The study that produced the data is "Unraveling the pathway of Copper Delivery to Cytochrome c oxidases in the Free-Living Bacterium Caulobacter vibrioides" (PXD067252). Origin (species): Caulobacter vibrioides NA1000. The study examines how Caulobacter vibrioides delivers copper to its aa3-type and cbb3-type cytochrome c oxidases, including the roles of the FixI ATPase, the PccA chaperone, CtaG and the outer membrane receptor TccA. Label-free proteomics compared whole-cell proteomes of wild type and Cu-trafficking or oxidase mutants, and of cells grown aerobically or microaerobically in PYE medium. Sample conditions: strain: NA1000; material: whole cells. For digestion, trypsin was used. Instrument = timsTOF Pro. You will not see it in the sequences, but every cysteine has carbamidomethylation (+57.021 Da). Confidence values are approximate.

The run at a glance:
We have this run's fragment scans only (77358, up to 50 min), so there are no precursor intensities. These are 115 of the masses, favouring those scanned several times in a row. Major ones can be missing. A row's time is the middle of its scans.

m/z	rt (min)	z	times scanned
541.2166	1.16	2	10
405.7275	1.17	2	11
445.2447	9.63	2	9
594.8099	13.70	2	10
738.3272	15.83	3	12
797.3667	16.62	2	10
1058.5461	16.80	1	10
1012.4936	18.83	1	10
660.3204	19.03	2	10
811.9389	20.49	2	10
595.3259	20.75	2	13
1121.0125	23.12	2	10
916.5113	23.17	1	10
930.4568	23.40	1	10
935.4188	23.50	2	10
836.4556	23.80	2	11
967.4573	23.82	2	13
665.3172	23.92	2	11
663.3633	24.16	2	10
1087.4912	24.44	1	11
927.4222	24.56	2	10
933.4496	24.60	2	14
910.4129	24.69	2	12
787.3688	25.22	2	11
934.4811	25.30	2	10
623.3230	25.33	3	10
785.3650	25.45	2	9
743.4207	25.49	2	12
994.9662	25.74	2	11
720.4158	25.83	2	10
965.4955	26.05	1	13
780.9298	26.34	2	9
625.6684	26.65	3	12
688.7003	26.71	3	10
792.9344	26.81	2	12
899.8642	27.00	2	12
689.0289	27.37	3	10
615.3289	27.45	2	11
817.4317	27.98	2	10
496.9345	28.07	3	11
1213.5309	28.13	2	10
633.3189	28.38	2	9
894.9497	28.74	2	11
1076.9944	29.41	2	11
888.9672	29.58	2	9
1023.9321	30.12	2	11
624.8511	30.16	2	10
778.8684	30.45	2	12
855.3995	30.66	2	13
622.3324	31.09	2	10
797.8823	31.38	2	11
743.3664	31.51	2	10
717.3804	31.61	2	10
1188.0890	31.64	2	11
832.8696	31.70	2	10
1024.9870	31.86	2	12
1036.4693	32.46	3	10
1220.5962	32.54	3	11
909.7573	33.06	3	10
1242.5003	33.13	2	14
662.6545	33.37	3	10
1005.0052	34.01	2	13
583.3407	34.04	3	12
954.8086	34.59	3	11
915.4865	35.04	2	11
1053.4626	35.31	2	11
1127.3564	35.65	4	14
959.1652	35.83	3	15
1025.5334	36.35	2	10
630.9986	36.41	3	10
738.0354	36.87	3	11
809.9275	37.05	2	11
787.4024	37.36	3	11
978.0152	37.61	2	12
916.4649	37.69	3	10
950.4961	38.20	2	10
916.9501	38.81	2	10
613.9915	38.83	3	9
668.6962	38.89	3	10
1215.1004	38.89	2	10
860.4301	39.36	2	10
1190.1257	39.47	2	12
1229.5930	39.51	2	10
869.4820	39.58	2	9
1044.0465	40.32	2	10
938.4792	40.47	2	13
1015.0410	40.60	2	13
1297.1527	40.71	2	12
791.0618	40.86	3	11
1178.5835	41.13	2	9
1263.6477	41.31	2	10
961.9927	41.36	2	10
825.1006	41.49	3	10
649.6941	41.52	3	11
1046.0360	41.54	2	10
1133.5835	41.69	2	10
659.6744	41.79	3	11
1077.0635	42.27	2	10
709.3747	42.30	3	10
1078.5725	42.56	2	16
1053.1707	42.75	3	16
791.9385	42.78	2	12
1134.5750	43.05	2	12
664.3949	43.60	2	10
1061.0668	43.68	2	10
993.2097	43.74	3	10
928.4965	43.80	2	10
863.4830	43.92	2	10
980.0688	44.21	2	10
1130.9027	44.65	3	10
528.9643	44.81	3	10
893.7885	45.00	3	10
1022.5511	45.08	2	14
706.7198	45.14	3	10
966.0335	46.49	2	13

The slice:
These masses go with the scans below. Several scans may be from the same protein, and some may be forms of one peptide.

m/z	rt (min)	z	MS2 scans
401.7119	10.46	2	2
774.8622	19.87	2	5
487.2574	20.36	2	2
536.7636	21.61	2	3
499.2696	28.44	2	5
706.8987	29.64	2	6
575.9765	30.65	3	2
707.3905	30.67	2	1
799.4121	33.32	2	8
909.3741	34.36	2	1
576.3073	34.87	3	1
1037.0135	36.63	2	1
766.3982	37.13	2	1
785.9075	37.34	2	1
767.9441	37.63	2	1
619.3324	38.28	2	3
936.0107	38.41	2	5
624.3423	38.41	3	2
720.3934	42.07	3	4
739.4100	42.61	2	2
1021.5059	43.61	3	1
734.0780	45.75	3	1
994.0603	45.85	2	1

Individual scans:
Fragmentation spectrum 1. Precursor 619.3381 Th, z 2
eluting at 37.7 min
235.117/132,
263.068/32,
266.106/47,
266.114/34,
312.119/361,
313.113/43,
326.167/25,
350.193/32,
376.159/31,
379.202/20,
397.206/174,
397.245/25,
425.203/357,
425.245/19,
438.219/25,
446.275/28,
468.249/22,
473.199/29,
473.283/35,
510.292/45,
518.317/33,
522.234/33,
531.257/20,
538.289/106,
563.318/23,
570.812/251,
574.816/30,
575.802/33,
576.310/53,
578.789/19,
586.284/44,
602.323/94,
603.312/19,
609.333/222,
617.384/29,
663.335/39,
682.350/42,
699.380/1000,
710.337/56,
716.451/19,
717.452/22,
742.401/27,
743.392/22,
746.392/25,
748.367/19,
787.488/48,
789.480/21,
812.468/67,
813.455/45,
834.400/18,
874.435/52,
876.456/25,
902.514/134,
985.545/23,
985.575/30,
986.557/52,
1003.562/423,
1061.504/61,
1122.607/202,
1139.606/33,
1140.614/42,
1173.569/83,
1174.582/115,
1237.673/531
Peaks accounted for: b2 at 235.117, y4 at 518.317, b5 at 522.234, y10++ at 570.812, y5 at 617.384, y6 at 716.451, y7 at 787.488, y8 at 902.514, y9-H2O at 985.545, y9 at 1003.562, y10-H2O at 1122.607, y10 at 1140.614, parent at 1237.673
Rank 1: PHTDAVVMLVR, 99%

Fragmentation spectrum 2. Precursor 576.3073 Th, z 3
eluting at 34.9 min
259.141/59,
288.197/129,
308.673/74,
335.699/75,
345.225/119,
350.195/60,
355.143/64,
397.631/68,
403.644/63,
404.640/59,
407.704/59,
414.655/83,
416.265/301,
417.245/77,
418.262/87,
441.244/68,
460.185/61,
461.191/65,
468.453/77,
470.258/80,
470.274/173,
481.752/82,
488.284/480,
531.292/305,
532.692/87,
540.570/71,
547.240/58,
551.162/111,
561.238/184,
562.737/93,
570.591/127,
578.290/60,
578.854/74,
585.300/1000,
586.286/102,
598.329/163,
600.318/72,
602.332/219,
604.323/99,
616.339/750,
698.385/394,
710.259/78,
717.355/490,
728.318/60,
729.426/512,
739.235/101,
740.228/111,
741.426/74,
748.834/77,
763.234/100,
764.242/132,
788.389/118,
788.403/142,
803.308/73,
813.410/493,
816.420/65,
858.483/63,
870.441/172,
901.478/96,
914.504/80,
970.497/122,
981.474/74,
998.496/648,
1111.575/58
Peaks accounted for: y5++ at 308.673, y3 at 417.245, int(QIQA) at 441.244, b4 at 470.274, y4 at 488.284, b5 at 585.300, y5-H2O at 598.329, y5 at 616.339, b6 at 698.385, y6 at 729.426, b7 at 813.410, b8 at 870.441, y8 at 914.504, a9 at 970.497, b9-NH3 at 981.474, b9 at 998.496, b10 at 1111.575
Rank 1: RELADIDGQIQAEIR, 99%

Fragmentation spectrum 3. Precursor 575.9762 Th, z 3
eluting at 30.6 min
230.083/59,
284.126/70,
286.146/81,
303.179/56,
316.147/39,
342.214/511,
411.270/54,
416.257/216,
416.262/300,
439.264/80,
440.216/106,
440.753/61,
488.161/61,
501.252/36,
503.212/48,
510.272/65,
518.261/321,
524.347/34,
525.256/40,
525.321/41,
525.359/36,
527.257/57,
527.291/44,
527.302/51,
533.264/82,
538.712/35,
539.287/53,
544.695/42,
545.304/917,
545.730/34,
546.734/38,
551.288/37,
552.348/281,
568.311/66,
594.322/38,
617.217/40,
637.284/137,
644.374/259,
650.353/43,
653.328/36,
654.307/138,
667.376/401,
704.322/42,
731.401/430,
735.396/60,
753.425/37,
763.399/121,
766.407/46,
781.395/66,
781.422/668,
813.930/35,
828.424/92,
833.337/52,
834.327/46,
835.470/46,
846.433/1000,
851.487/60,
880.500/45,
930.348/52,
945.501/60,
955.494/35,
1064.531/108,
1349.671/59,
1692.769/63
Peaks accounted for: y2-NH3 at 286.146, y2 at 303.179, b4 at 342.214, a5 at 411.270, y3 at 416.262, b5 at 439.264, int(PLDN) at 440.216, b9++ at 440.753, y4-H2O at 527.291, b11-NH3++ at 533.264, y4 at 545.304, b6 at 552.348, y5 at 644.374, b7-NH3 at 650.353, int(PLDNVD) at 654.307, b7 at 667.376, y6 at 731.401, a8 at 753.425, b8-H2O at 763.399, b8 at 781.422, y7-H2O at 828.424, y7 at 846.433, b9 at 880.500, y8 at 945.501, b11-H2O at 1064.531
Rank 1: KAAAPLDNVDSVELQR, 99%

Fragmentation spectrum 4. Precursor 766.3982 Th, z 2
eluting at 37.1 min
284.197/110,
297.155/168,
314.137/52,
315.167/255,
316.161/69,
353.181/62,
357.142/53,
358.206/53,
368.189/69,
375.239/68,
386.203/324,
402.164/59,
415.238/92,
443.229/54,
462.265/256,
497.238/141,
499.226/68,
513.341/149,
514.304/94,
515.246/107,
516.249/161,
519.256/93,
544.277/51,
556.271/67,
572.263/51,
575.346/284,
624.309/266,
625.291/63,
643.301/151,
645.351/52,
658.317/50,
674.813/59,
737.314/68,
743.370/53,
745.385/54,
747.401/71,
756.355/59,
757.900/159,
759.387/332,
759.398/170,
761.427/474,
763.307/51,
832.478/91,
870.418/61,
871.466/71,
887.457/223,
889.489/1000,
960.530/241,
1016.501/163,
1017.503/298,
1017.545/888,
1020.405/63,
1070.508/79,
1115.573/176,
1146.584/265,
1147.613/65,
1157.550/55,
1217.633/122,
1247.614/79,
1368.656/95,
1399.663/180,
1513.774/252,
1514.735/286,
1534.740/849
Peaks accounted for: b3-H2O at 297.155, b3 at 315.167, y3-NH3 at 358.206, b4-H2O at 368.189, y3 at 375.239, b4 at 386.203, int(SNAE) at 402.164, y4 at 462.265, b5-H2O at 497.238, b5 at 515.246, b6 at 572.263, y5 at 575.346, b7-H2O at 625.291, b7 at 643.301, y6 at 761.427, y7 at 832.478, y8-H2O at 871.466, y8 at 889.489, y9 at 960.530, y10 at 1017.545, b11 at 1070.508, y11 at 1146.584, b12 at 1157.550, y12 at 1217.633
Rank 1: LSNAEGAGAWLSTVR, 99%

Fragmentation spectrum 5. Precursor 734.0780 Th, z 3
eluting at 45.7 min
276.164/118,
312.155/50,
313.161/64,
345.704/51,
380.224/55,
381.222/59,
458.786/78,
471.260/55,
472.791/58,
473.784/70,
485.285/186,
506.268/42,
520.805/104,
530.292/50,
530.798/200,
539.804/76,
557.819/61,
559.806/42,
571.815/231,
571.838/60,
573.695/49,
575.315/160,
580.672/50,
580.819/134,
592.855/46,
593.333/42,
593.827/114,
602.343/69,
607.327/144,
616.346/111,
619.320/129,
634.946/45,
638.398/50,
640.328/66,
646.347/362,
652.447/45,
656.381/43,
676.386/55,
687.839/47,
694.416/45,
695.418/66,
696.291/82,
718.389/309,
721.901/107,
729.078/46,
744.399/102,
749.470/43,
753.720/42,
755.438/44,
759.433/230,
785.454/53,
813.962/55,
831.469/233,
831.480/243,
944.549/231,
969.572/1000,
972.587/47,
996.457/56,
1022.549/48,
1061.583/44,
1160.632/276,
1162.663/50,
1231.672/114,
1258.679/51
Peaks accounted for: y2 at 276.164, y7++ at 380.224, y9++ at 485.285, y10++ at 520.805, b9++ at 530.292, b10-H2O++ at 571.815, y5 at 575.315, b10++ at 580.819, b11-H2O++ at 607.327, b11++ at 616.346, b5 at 619.320, y6 at 646.347, y13-H2O++ at 676.386, b6 at 718.389, y7 at 759.433, b7 at 831.469, b8 at 944.549, y9 at 969.572, b10 at 1160.632, b11 at 1231.672
Rank 1: GRYEIVLLDTAPLLAIADTR, 90%

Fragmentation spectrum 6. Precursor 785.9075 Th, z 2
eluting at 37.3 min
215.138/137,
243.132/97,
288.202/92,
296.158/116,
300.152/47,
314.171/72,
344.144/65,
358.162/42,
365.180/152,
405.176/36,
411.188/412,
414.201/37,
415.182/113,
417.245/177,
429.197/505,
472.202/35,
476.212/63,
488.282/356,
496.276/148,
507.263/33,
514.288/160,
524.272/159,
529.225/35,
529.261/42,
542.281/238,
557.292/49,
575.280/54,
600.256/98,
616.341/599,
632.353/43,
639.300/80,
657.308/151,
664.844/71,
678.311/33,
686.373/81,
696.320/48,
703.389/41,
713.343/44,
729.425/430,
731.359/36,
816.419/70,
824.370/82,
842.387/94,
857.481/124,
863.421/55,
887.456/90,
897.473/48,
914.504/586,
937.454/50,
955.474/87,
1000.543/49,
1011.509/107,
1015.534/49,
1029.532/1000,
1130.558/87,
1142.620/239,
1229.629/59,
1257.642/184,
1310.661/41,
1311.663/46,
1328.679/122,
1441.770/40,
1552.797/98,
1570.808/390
Relative to scan 2, this peptide measures about 156.10 Da lighter. The peaks in common include scan 2's y3, y4, y5, y6 and y8. Shifted by that mass: scan 2's b4 to 314.171 (b3 here), b5 to 429.197 (b4 here), b6 to 542.281 (b5 here), b7 to 657.308 (b6 here), b9 to 842.387 (b8 here).
Peaks accounted for: a2 at 215.138, b2 at 243.132, y2 at 288.202, b3-H2O at 296.158, int(LAD) at 300.152, b3 at 314.171, int(DID) at 344.144, b4-H2O at 411.188, int(IDGQ) at 414.201, int(ADID) at 415.182, y3 at 417.245, b4 at 429.197, y4 at 488.282, a5 at 514.288, b5-H2O at 524.272, b5 at 542.281, y5 at 616.341, b6-H2O at 639.300, b6 at 657.308, y12++ at 664.844, b7-H2O at 696.320, y6 at 729.425, b8 at 842.387, y7 at 857.481, y8-NH3 at 897.473, y8 at 914.504, b9-H2O at 937.454, b9 at 955.474, y9 at 1029.532, y10 at 1142.620, y11 at 1257.642, y12-H2O at 1310.661, y12-NH3 at 1311.663, y12 at 1328.679, y13 at 1441.770, parent at 1570.808
Rank 1: ELADIDGQIQAEIR, 99%

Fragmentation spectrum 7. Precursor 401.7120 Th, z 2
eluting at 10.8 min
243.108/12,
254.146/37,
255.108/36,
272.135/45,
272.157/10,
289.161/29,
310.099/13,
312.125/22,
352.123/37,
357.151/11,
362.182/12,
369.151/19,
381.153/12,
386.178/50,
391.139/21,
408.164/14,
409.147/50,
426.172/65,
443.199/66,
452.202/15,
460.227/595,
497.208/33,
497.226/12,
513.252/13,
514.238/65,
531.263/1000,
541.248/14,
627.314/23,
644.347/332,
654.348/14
Peaks accounted for: int(AGN) at 243.108, b3-H2O at 254.146, y2-NH3 at 272.135, b3 at 272.157, y2 at 289.161, int(AGNN) at 357.151, y3-NH3 at 386.178, y4-NH3 at 443.199, y4 at 460.227, y5-NH3 at 514.238, y5 at 531.263, y6-NH3 at 627.314, y6 at 644.347
Rank 1: GTLAGNNR, 99%

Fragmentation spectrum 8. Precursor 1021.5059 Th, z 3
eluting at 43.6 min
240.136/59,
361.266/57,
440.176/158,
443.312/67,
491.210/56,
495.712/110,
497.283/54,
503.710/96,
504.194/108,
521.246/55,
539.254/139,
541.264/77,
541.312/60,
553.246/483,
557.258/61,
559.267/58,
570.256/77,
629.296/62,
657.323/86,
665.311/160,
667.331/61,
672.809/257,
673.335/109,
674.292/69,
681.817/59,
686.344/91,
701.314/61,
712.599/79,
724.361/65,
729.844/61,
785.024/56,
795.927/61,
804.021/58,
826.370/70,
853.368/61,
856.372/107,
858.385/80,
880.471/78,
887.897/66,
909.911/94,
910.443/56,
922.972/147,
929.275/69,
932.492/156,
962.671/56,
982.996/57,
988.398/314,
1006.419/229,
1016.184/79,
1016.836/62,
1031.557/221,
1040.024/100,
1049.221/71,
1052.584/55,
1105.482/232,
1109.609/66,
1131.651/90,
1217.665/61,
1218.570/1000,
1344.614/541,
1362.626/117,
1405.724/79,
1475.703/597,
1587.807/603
Peaks accounted for: int(PADSSV) at 557.258, b6 at 701.314, y18++ at 922.972, y8 at 932.492, b9-H2O at 988.398, b9 at 1006.419, y9 at 1031.557, b10 at 1105.482, y11 at 1217.665, b11 at 1218.570, b13-H2O at 1344.614, b13 at 1362.626, b14 at 1475.703, y15 at 1587.807
Rank 1: QEQVTDM[Oxidation]SAVLSGLPADSSVVDTEVEVLK, 90%

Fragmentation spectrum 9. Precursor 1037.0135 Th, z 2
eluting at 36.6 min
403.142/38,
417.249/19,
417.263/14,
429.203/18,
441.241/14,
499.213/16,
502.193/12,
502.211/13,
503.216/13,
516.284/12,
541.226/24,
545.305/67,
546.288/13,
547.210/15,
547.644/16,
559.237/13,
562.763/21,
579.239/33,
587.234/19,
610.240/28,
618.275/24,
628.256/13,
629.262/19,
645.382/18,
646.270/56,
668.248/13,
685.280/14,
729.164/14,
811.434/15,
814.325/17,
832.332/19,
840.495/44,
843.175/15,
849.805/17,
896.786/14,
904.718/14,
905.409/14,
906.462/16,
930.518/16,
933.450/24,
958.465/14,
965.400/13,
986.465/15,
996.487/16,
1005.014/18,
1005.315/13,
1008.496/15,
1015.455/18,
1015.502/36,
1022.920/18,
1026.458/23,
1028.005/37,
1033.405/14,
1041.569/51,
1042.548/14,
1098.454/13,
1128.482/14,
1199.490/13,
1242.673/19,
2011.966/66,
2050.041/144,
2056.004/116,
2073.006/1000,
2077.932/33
Peaks accounted for: y3 at 417.249, y4 at 545.305, a7 at 618.275, b7-H2O at 628.256, b7 at 646.270, b8-H2O at 685.280, b9-H2O at 814.325, b9 at 832.332, y7 at 840.495, y19++ at 1008.496, parent-H2O++ at 1028.005, y9 at 1041.569, b12-H2O at 1128.482, parent at 2073.006
Rank 1: GSTGEDVGESLNSPVVQQ[Deamidated]LR, 75% / GSTGEDVGESLNSPVVQ[Deamidated]QLR, 10%

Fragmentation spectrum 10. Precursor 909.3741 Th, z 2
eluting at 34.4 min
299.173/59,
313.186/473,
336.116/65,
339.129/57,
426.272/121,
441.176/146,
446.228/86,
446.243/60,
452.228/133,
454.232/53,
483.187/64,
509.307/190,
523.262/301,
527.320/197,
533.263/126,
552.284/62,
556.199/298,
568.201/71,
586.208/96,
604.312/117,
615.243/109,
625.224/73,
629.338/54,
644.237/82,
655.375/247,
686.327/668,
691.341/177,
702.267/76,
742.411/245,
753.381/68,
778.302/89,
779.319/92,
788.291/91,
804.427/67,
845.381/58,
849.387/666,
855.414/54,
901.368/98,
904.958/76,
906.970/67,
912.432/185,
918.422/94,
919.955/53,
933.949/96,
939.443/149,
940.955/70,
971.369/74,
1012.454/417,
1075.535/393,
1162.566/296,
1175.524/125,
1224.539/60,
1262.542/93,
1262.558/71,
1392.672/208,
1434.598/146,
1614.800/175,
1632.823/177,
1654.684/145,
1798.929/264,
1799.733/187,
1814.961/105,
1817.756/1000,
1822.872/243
Peaks accounted for: b4 at 441.176, y3 at 452.228, y4 at 523.262, b5 at 556.199, b6-H2O at 625.224, y5 at 686.327, b7-H2O at 788.291, y6 at 849.387, y7 at 1012.454, y8 at 1175.524, y9 at 1262.542, y11 at 1434.598, y13 at 1654.684, parent at 1817.756
Rank 1: YGYGDSYYYYANYR, 99%

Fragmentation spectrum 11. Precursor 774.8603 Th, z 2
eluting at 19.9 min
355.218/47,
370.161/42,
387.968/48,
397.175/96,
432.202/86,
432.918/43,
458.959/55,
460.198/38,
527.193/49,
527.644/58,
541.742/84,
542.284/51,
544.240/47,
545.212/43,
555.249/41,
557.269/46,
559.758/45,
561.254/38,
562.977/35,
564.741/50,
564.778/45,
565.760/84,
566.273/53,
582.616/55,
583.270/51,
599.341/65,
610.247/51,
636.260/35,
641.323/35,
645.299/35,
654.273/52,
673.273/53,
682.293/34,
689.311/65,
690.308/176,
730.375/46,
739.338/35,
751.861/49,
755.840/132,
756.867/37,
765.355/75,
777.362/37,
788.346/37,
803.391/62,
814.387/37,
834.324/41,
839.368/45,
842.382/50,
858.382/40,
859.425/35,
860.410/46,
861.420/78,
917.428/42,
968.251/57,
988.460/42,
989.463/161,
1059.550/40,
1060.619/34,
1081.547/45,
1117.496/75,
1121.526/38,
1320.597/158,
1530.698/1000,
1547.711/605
Peaks accounted for: b4 at 432.202, y5-NH3 at 544.240, y5 at 561.254, y6-NH3 at 673.273, b6 at 689.311, y6 at 690.308, y7 at 803.391, b8-NH3 at 842.382, b8 at 859.425, y8 at 860.410, b9 at 988.460, y9 at 989.463, b10 at 1117.496
Rank 1: QTTTQEGIEQ[Deamidated]ADAR, 75%

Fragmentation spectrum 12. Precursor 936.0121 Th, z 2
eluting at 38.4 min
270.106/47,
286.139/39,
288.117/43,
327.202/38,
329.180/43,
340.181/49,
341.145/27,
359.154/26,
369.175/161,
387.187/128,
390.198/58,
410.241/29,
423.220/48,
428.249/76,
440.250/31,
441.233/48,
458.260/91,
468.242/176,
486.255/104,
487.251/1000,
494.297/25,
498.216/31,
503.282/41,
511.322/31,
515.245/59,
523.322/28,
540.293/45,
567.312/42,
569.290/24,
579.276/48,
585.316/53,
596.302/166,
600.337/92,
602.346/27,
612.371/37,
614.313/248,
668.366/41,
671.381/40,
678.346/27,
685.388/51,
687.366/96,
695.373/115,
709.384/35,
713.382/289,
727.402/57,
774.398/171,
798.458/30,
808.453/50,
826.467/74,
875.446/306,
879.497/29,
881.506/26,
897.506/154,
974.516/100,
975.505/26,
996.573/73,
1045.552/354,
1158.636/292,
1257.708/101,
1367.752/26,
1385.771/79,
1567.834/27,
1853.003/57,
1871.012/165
Peaks accounted for: int(GET-H2O) at 270.106, b3 at 286.139, int(GET) at 288.117, int(VQV) at 327.202, int(TVQ) at 329.180, int(PGEG) at 341.145, b4-H2O at 369.175, b4 at 387.187, y4 at 390.198, int(TVQV) at 428.249, a5 at 458.260, b5-H2O at 468.242, b5 at 486.255, y5 at 487.251, b6-H2O at 596.302, y6 at 600.337, b6 at 614.313, a7 at 685.388, y7 at 687.366, b7-H2O at 695.373, b7 at 713.382, y8 at 774.398, b8-H2O at 808.453, b8 at 826.467, y9 at 875.446, b9-H2O at 879.497, b9 at 897.506, y10 at 974.516, b10 at 996.573, y11 at 1045.552, y12 at 1158.636, y13 at 1257.708, b14-NH3 at 1367.752, y14 at 1385.771, parent at 1871.012
Rank 1: VGETVQVIAVTSSLPGEGK, 99%

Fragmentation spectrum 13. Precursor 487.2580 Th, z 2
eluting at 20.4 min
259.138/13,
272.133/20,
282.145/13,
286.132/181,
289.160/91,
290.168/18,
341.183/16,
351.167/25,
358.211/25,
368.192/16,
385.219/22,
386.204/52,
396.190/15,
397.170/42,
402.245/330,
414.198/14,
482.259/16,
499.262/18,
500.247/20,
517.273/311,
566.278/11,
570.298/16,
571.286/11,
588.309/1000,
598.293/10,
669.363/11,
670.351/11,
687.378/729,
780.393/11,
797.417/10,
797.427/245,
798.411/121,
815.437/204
Peaks accounted for: y5++ at 259.138, y3-NH3 at 272.133, y3 at 289.160, a4 at 358.211, b4-H2O at 368.192, y4-NH3 at 385.219, b4 at 386.204, y4 at 402.245, int(QVAD) at 414.198, y5-H2O at 499.262, y5-NH3 at 500.247, y5 at 517.273, y6-H2O at 570.298, y6-NH3 at 571.286, y6 at 588.309, y7-H2O at 669.363, y7-NH3 at 670.351, y7 at 687.378, y8-H2O at 797.427, y8-NH3 at 798.411, y8 at 815.437
Rank 1: SAQVADLGGR, 99%

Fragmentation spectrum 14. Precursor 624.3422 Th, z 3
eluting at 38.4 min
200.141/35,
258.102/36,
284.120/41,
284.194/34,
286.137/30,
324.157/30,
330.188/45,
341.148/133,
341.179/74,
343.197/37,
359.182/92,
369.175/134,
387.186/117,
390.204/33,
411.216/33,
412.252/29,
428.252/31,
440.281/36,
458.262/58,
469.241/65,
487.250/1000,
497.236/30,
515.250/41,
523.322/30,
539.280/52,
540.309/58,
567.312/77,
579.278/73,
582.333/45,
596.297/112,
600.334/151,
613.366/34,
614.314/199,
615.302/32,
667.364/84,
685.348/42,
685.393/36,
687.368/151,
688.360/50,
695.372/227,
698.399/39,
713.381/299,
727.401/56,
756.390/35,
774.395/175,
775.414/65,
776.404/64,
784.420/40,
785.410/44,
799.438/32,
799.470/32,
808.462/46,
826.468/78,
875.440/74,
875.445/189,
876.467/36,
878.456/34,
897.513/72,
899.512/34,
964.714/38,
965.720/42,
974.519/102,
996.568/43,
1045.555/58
Same neutral mass as scan 12, in a different charge state and at about the same time. Shared peaks include scan 12's y4, y5, y6, y7, y8, y9, y10 and y11.
Peaks accounted for: int(VIA) at 284.194, b3 at 286.137, int(PGEG) at 341.148, b4-H2O at 369.175, b4 at 387.186, y4 at 390.204, int(QVIA) at 412.252, int(TVQV) at 428.252, y5-H2O at 469.241, y5 at 487.250, y6-H2O at 582.333, b6-H2O at 596.297, y6 at 600.334, b6 at 614.314, y7 at 687.368, b7-H2O at 695.372, b7 at 713.381, y8-H2O at 756.390, y8 at 774.395, b8-H2O at 808.462, b8 at 826.468, y9 at 875.445, b9 at 897.513, y10 at 974.519, b10 at 996.568, y11 at 1045.555
Rank 1: VGETVQVIAVTSSLPGEGK, 98%

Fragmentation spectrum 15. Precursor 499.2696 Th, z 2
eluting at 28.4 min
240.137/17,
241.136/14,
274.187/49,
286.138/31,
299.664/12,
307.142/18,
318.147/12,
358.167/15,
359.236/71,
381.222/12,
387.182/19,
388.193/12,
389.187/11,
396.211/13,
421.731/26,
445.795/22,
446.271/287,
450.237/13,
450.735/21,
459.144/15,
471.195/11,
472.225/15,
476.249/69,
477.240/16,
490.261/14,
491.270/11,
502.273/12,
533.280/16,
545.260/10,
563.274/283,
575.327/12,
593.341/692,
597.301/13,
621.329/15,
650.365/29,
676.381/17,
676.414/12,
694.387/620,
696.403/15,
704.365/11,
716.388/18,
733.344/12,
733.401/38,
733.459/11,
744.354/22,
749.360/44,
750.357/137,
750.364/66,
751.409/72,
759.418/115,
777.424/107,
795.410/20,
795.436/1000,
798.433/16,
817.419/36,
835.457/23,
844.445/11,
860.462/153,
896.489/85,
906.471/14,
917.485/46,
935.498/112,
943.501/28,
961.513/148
Peaks accounted for: b3-H2O at 286.138, y3 at 359.236, y4 at 446.271, parent-H2O++ at 490.261, y5-H2O at 575.327, y5 at 593.341, y6-H2O at 676.381, y6 at 694.387, y7-H2O at 777.424, y7 at 795.436, y8 at 896.489
Rank 1: TTTTFSLAR, 99%

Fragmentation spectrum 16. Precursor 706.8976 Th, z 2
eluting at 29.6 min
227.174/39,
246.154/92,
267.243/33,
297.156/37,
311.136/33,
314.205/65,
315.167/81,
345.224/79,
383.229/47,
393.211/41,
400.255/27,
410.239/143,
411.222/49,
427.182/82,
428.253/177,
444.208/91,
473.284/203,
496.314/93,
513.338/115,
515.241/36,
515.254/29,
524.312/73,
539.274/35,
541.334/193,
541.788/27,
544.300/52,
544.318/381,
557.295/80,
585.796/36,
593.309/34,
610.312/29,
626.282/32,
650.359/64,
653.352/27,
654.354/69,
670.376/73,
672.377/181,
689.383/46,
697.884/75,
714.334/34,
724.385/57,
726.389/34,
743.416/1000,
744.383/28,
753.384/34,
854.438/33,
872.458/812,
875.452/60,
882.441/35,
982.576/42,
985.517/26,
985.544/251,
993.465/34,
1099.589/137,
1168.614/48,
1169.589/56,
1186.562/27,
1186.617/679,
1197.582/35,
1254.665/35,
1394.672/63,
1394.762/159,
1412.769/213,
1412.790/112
Peaks accounted for: b2 at 227.174, y2 at 246.154, int(ISN-H2O) at 297.156, b3 at 314.205, int(ISN) at 315.167, y3 at 345.224, a4 at 400.255, b4-H2O at 410.239, b4-NH3 at 411.222, b4 at 428.253, int(SNLE) at 444.208, y4 at 473.284, a5 at 513.338, b5-NH3 at 524.312, b5 at 541.334, y10-NH3++ at 541.788, y5 at 544.318, y12++ at 650.359, b6-NH3 at 653.352, b6 at 670.376, y6 at 672.377, parent-H2O++ at 697.884, b7-NH3 at 724.385, y7-NH3 at 726.389, y7 at 743.416, y8-H2O at 854.438, y8 at 872.458, y9 at 985.544, y10 at 1099.589, y11-H2O at 1168.614, y11-NH3 at 1169.589, y11 at 1186.617, parent at 1412.790
Rank 1: IISNLEAQAQVAR, 99%

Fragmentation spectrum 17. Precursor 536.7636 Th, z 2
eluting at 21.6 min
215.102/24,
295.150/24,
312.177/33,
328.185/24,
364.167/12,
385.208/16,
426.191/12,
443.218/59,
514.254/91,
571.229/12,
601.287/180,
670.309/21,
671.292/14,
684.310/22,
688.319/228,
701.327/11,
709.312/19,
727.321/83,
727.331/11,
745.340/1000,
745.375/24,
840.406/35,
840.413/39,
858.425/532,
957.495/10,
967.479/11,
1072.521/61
Peaks accounted for: b2 at 215.102, y2-NH3 at 295.150, y2 at 312.177, b3 at 328.185, y7-H2O++ at 364.167, b4 at 385.208, y3-NH3 at 426.191, y3 at 443.218, y4 at 514.254, y5 at 601.287, y6-H2O at 670.309, y6-NH3 at 671.292, y6 at 688.319, y7-H2O at 727.331, y7 at 745.340, y8-H2O at 840.413, y8 at 858.425, y9 at 957.495, parent at 1072.521
Rank 1: DVLGSSAMHR, 99%

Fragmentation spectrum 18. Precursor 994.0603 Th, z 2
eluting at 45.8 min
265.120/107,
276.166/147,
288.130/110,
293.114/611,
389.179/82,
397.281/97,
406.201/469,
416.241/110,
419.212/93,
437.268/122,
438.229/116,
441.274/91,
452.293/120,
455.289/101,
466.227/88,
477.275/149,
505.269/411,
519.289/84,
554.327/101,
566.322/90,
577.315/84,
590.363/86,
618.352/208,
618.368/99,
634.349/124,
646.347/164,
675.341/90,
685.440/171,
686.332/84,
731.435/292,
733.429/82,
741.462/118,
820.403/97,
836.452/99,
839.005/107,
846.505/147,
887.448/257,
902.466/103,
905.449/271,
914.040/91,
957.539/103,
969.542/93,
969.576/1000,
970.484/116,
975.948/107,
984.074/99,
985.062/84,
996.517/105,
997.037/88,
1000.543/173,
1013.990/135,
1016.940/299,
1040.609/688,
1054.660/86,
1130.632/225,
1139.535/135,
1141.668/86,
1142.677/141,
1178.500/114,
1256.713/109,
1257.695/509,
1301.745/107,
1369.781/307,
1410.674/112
Relative to scan 5, the neutral mass is about 213.11 Da lighter. Recurring here: scan 5's y2, y6 and y9. Moved by the same mass: scan 5's b7 to 618.352 (b5 here), b8 to 731.435 (b6 here).
Peaks accounted for: a2 at 265.120, y2 at 276.166, b2 at 293.114, b3 at 406.201, int(VLLD) at 441.274, int(EIVL) at 455.289, a4 at 477.275, b4 at 505.269, b5 at 618.352, y6 at 646.347, b6 at 731.435, y14-NH3++ at 733.429, y16-H2O++ at 839.005, y9 at 969.576, parent-H2O++ at 985.062, b9-H2O at 1000.543, y10 at 1040.609, y11 at 1141.668, y13 at 1369.781
Rank 1: YEIVLLDTAPLLAIADTR, 99%

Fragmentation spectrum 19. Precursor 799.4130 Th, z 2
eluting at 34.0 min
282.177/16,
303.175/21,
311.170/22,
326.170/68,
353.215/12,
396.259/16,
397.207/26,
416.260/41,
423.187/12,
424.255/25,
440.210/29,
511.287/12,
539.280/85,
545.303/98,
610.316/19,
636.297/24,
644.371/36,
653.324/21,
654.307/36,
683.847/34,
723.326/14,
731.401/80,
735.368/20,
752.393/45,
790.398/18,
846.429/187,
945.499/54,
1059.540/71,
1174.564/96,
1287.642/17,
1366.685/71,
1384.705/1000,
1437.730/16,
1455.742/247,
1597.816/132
Against scan 3, this peptide measures about 128.10 Da lighter. Shared peaks include that scan's y2, y3, y4, y5, y6, y7 and y8. Shifted by that mass: scan 3's b5 to 311.170 (b4 here), b6 to 424.255 (b5 here), b7 to 539.280 (b6 here), b8 to 653.324 (b7 here), b9 to 752.393 (b8 here).
Peaks accounted for: y2 at 303.175, b4 at 311.170, int(PLD) at 326.170, int(AAPL) at 353.215, a5 at 396.259, int(APLD) at 397.207, y3 at 416.260, b5 at 424.255, int(PLDN) at 440.210, a6 at 511.287, b6 at 539.280, y4 at 545.303, b7-NH3 at 636.297, y5 at 644.371, b7 at 653.324, int(PLDNVD) at 654.307, y12-H2O++ at 683.847, y6 at 731.401, b8-NH3 at 735.368, b8 at 752.393, parent-H2O++ at 790.398, y7 at 846.429, y8 at 945.499, y9 at 1059.540, y10 at 1174.564, y11 at 1287.642, y12-H2O at 1366.685, y12 at 1384.705, y13-H2O at 1437.730, y13 at 1455.742, parent at 1597.816
Rank 1: AAAPLDNVDSVELQR, 99%

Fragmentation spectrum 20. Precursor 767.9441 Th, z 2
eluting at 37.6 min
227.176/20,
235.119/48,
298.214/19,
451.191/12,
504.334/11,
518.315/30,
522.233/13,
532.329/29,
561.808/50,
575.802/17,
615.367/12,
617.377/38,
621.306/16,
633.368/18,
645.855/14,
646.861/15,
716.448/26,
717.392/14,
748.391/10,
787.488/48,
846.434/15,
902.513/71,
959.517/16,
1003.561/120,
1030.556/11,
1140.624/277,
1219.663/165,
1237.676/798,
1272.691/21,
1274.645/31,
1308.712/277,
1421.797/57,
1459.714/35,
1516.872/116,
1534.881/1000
Compared with scan 1, the neutral mass is about 297.21 Da heavier. The peaks in common include scan 1's y4, y5, y6, y7, y8, y9 and y10. Moved by the same mass: scan 1's b2 to 532.329 (b5 here).
Peaks accounted for: b2 at 227.176, int(PH) at 235.119, b3 at 298.214, int(PHTD) at 451.191, a5 at 504.334, y4 at 518.315, int(PHTDA) at 522.233, b5 at 532.329, y10-H2O++ at 561.808, b6-H2O at 615.367, y5 at 617.377, b6 at 633.368, y12-H2O++ at 645.855, y6 at 716.448, b7 at 748.391, y7 at 787.488, y8 at 902.513, y9 at 1003.561, y10 at 1140.624, y11-H2O at 1219.663, y11 at 1237.676, y12 at 1308.712, y13 at 1421.797, parent at 1534.881
Rank 1: ILAPHTDAVVMLVR, 99%

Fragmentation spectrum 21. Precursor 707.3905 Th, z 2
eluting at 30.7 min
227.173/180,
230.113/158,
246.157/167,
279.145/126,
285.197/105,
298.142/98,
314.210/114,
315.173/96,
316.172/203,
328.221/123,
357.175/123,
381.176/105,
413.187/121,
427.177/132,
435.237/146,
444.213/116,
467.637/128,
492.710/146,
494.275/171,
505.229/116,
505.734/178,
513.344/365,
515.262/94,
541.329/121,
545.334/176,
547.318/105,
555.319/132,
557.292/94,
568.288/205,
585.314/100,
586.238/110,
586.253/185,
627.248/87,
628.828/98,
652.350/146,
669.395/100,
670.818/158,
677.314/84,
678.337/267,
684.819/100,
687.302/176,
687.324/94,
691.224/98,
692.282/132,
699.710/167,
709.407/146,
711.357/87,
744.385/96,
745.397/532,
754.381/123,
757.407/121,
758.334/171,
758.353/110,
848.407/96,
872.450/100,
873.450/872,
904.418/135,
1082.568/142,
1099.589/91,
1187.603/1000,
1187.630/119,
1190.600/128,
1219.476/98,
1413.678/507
Peaks accounted for: no assignments
Rank 1: none found

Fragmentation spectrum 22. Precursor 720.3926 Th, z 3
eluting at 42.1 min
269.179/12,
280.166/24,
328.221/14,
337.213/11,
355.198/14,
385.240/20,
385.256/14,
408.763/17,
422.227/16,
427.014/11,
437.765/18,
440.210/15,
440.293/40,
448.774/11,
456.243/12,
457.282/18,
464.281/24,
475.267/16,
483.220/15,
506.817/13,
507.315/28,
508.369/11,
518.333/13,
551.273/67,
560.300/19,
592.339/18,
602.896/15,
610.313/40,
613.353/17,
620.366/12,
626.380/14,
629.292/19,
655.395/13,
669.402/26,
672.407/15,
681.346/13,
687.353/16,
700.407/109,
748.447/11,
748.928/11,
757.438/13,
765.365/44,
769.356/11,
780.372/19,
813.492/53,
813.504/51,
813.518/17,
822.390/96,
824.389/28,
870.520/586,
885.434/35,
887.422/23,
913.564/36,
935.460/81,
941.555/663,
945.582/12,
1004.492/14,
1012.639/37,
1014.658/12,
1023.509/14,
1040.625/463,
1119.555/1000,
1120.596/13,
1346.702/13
Peaks accounted for: b5++ at 269.179, int(AVPS) at 355.198, b4 at 440.293, int(PSLGT) at 456.243, y11-H2O++ at 551.273, b13++ at 669.402, b6 at 700.407, b15++ at 748.447, y7 at 765.365, b7 at 813.492, y8 at 822.390, b8 at 870.520, a9 at 913.564, y9 at 935.460, b9 at 941.555, y10-H2O at 1004.492, b10 at 1040.625, y11 at 1119.555, y14 at 1346.702
Rank 1: RLGLPYLGAVPSLGTTVDDSK, 99%

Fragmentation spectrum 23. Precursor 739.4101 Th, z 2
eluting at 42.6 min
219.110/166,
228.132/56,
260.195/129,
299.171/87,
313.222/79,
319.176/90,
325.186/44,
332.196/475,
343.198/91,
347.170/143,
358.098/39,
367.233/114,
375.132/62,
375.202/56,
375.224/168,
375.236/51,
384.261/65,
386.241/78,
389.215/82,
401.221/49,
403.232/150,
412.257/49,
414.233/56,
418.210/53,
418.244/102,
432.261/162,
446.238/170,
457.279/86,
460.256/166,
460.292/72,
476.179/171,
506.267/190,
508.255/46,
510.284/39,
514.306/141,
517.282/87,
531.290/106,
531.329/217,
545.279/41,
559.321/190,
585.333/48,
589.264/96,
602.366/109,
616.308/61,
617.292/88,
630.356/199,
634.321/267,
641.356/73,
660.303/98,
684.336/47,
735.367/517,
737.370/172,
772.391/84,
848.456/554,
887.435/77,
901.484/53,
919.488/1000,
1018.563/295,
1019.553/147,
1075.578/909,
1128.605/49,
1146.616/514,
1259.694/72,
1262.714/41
Peaks accounted for: b2 at 219.110, int(AGV) at 228.132, y2 at 260.195, int(AGVA) at 299.171, int(LTQ-H2O) at 325.186, b3 at 332.196, int(LTQ) at 343.198, int(QMD) at 375.132, y3 at 375.224, a4 at 375.236, int(FIAG) at 389.215, b4 at 403.232, int(ALTQ) at 414.233, a5 at 432.261, b5 at 460.256, int(TQMD) at 476.179, y4 at 506.267, a6 at 531.329, b6 at 559.321, a7 at 602.366, y5-H2O at 616.308, y5-NH3 at 617.292, b7 at 630.356, y5 at 634.321, y6 at 735.367, y7 at 848.456, y8-H2O at 901.484, y8 at 919.488, y9 at 1018.563, y10 at 1075.578, y11-H2O at 1128.605, y11 at 1146.616, y12 at 1259.694
Rank 1: AFIAGVALTQMDLK, 99%

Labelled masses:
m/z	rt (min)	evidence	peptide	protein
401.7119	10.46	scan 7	GTLAGNNR	non-specific protein-tyrosine kinase (A0A0H3C4L4)
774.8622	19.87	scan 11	QTTTQEGIEQ[Deamidated]ADAR (uncertain)	non-specific protein-tyrosine kinase (A0A0H3C4L4), if the peptide is right
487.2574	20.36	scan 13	SAQVADLGGR	non-specific protein-tyrosine kinase (A0A0H3C4L4)
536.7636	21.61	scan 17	DVLGSSAMHR	non-specific protein-tyrosine kinase (A0A0H3C4L4)
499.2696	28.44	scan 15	TTTTFSLAR	non-specific protein-tyrosine kinase (A0A0H3C4L4)
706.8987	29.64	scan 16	IISNLEAQAQVAR	non-specific protein-tyrosine kinase (A0A0H3C4L4)
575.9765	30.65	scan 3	KAAAPLDNVDSVELQR	non-specific protein-tyrosine kinase (A0A0H3C4L4)
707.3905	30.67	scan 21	not assigned	-
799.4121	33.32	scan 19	AAAPLDNVDSVELQR	non-specific protein-tyrosine kinase (A0A0H3C4L4)
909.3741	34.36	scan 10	YGYGDSYYYYANYR	non-specific protein-tyrosine kinase (A0A0H3C4L4)
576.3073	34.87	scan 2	RELADIDGQIQAEIR	non-specific protein-tyrosine kinase (A0A0H3C4L4)
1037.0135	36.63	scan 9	GSTGEDVGESLNSPVVQQ[Deamidated]LR (site uncertain)	non-specific protein-tyrosine kinase (A0A0H3C4L4)
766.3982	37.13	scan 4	LSNAEGAGAWLSTVR	non-specific protein-tyrosine kinase (A0A0H3C4L4)
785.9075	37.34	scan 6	ELADIDGQIQAEIR	non-specific protein-tyrosine kinase (A0A0H3C4L4)
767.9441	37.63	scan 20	ILAPHTDAVVMLVR	non-specific protein-tyrosine kinase (A0A0H3C4L4)
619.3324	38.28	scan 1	PHTDAVVMLVR	non-specific protein-tyrosine kinase (A0A0H3C4L4)
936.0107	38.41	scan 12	VGETVQVIAVTSSLPGEGK	non-specific protein-tyrosine kinase (A0A0H3C4L4)
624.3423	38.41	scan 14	VGETVQVIAVTSSLPGEGK	non-specific protein-tyrosine kinase (A0A0H3C4L4)
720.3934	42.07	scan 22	RLGLPYLGAVPSLGTTVDDSK	non-specific protein-tyrosine kinase (A0A0H3C4L4)
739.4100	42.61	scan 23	AFIAGVALTQMDLK	non-specific protein-tyrosine kinase (A0A0H3C4L4)
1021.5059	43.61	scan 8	QEQVTDM[Oxidation]SAVLSGLPADSSVVDTEVEVLK	non-specific protein-tyrosine kinase (A0A0H3C4L4)
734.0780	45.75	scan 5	GRYEIVLLDTAPLLAIADTR	non-specific protein-tyrosine kinase (A0A0H3C4L4)
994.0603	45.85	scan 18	YEIVLLDTAPLLAIADTR	non-specific protein-tyrosine kinase (A0A0H3C4L4)

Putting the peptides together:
- Scans 1, 2, 3, 4, 5, 6, 7, 8, 9, 10, 12, 13, 14, 15, 16, 17, 18, 19, 20, 22 and 23: 20 peptides of non-specific protein-tyrosine kinase (CCNA_00163, A0A0H3C4L4). These scans cover residues 71-99, 123-153, 290-309, 316-325, 338-352, 354-366, 381-388, 483-503, 538-565, 633-642, 649-682, 703-716 and 721-734 of its 739 residues. Scan 11 may belong here too.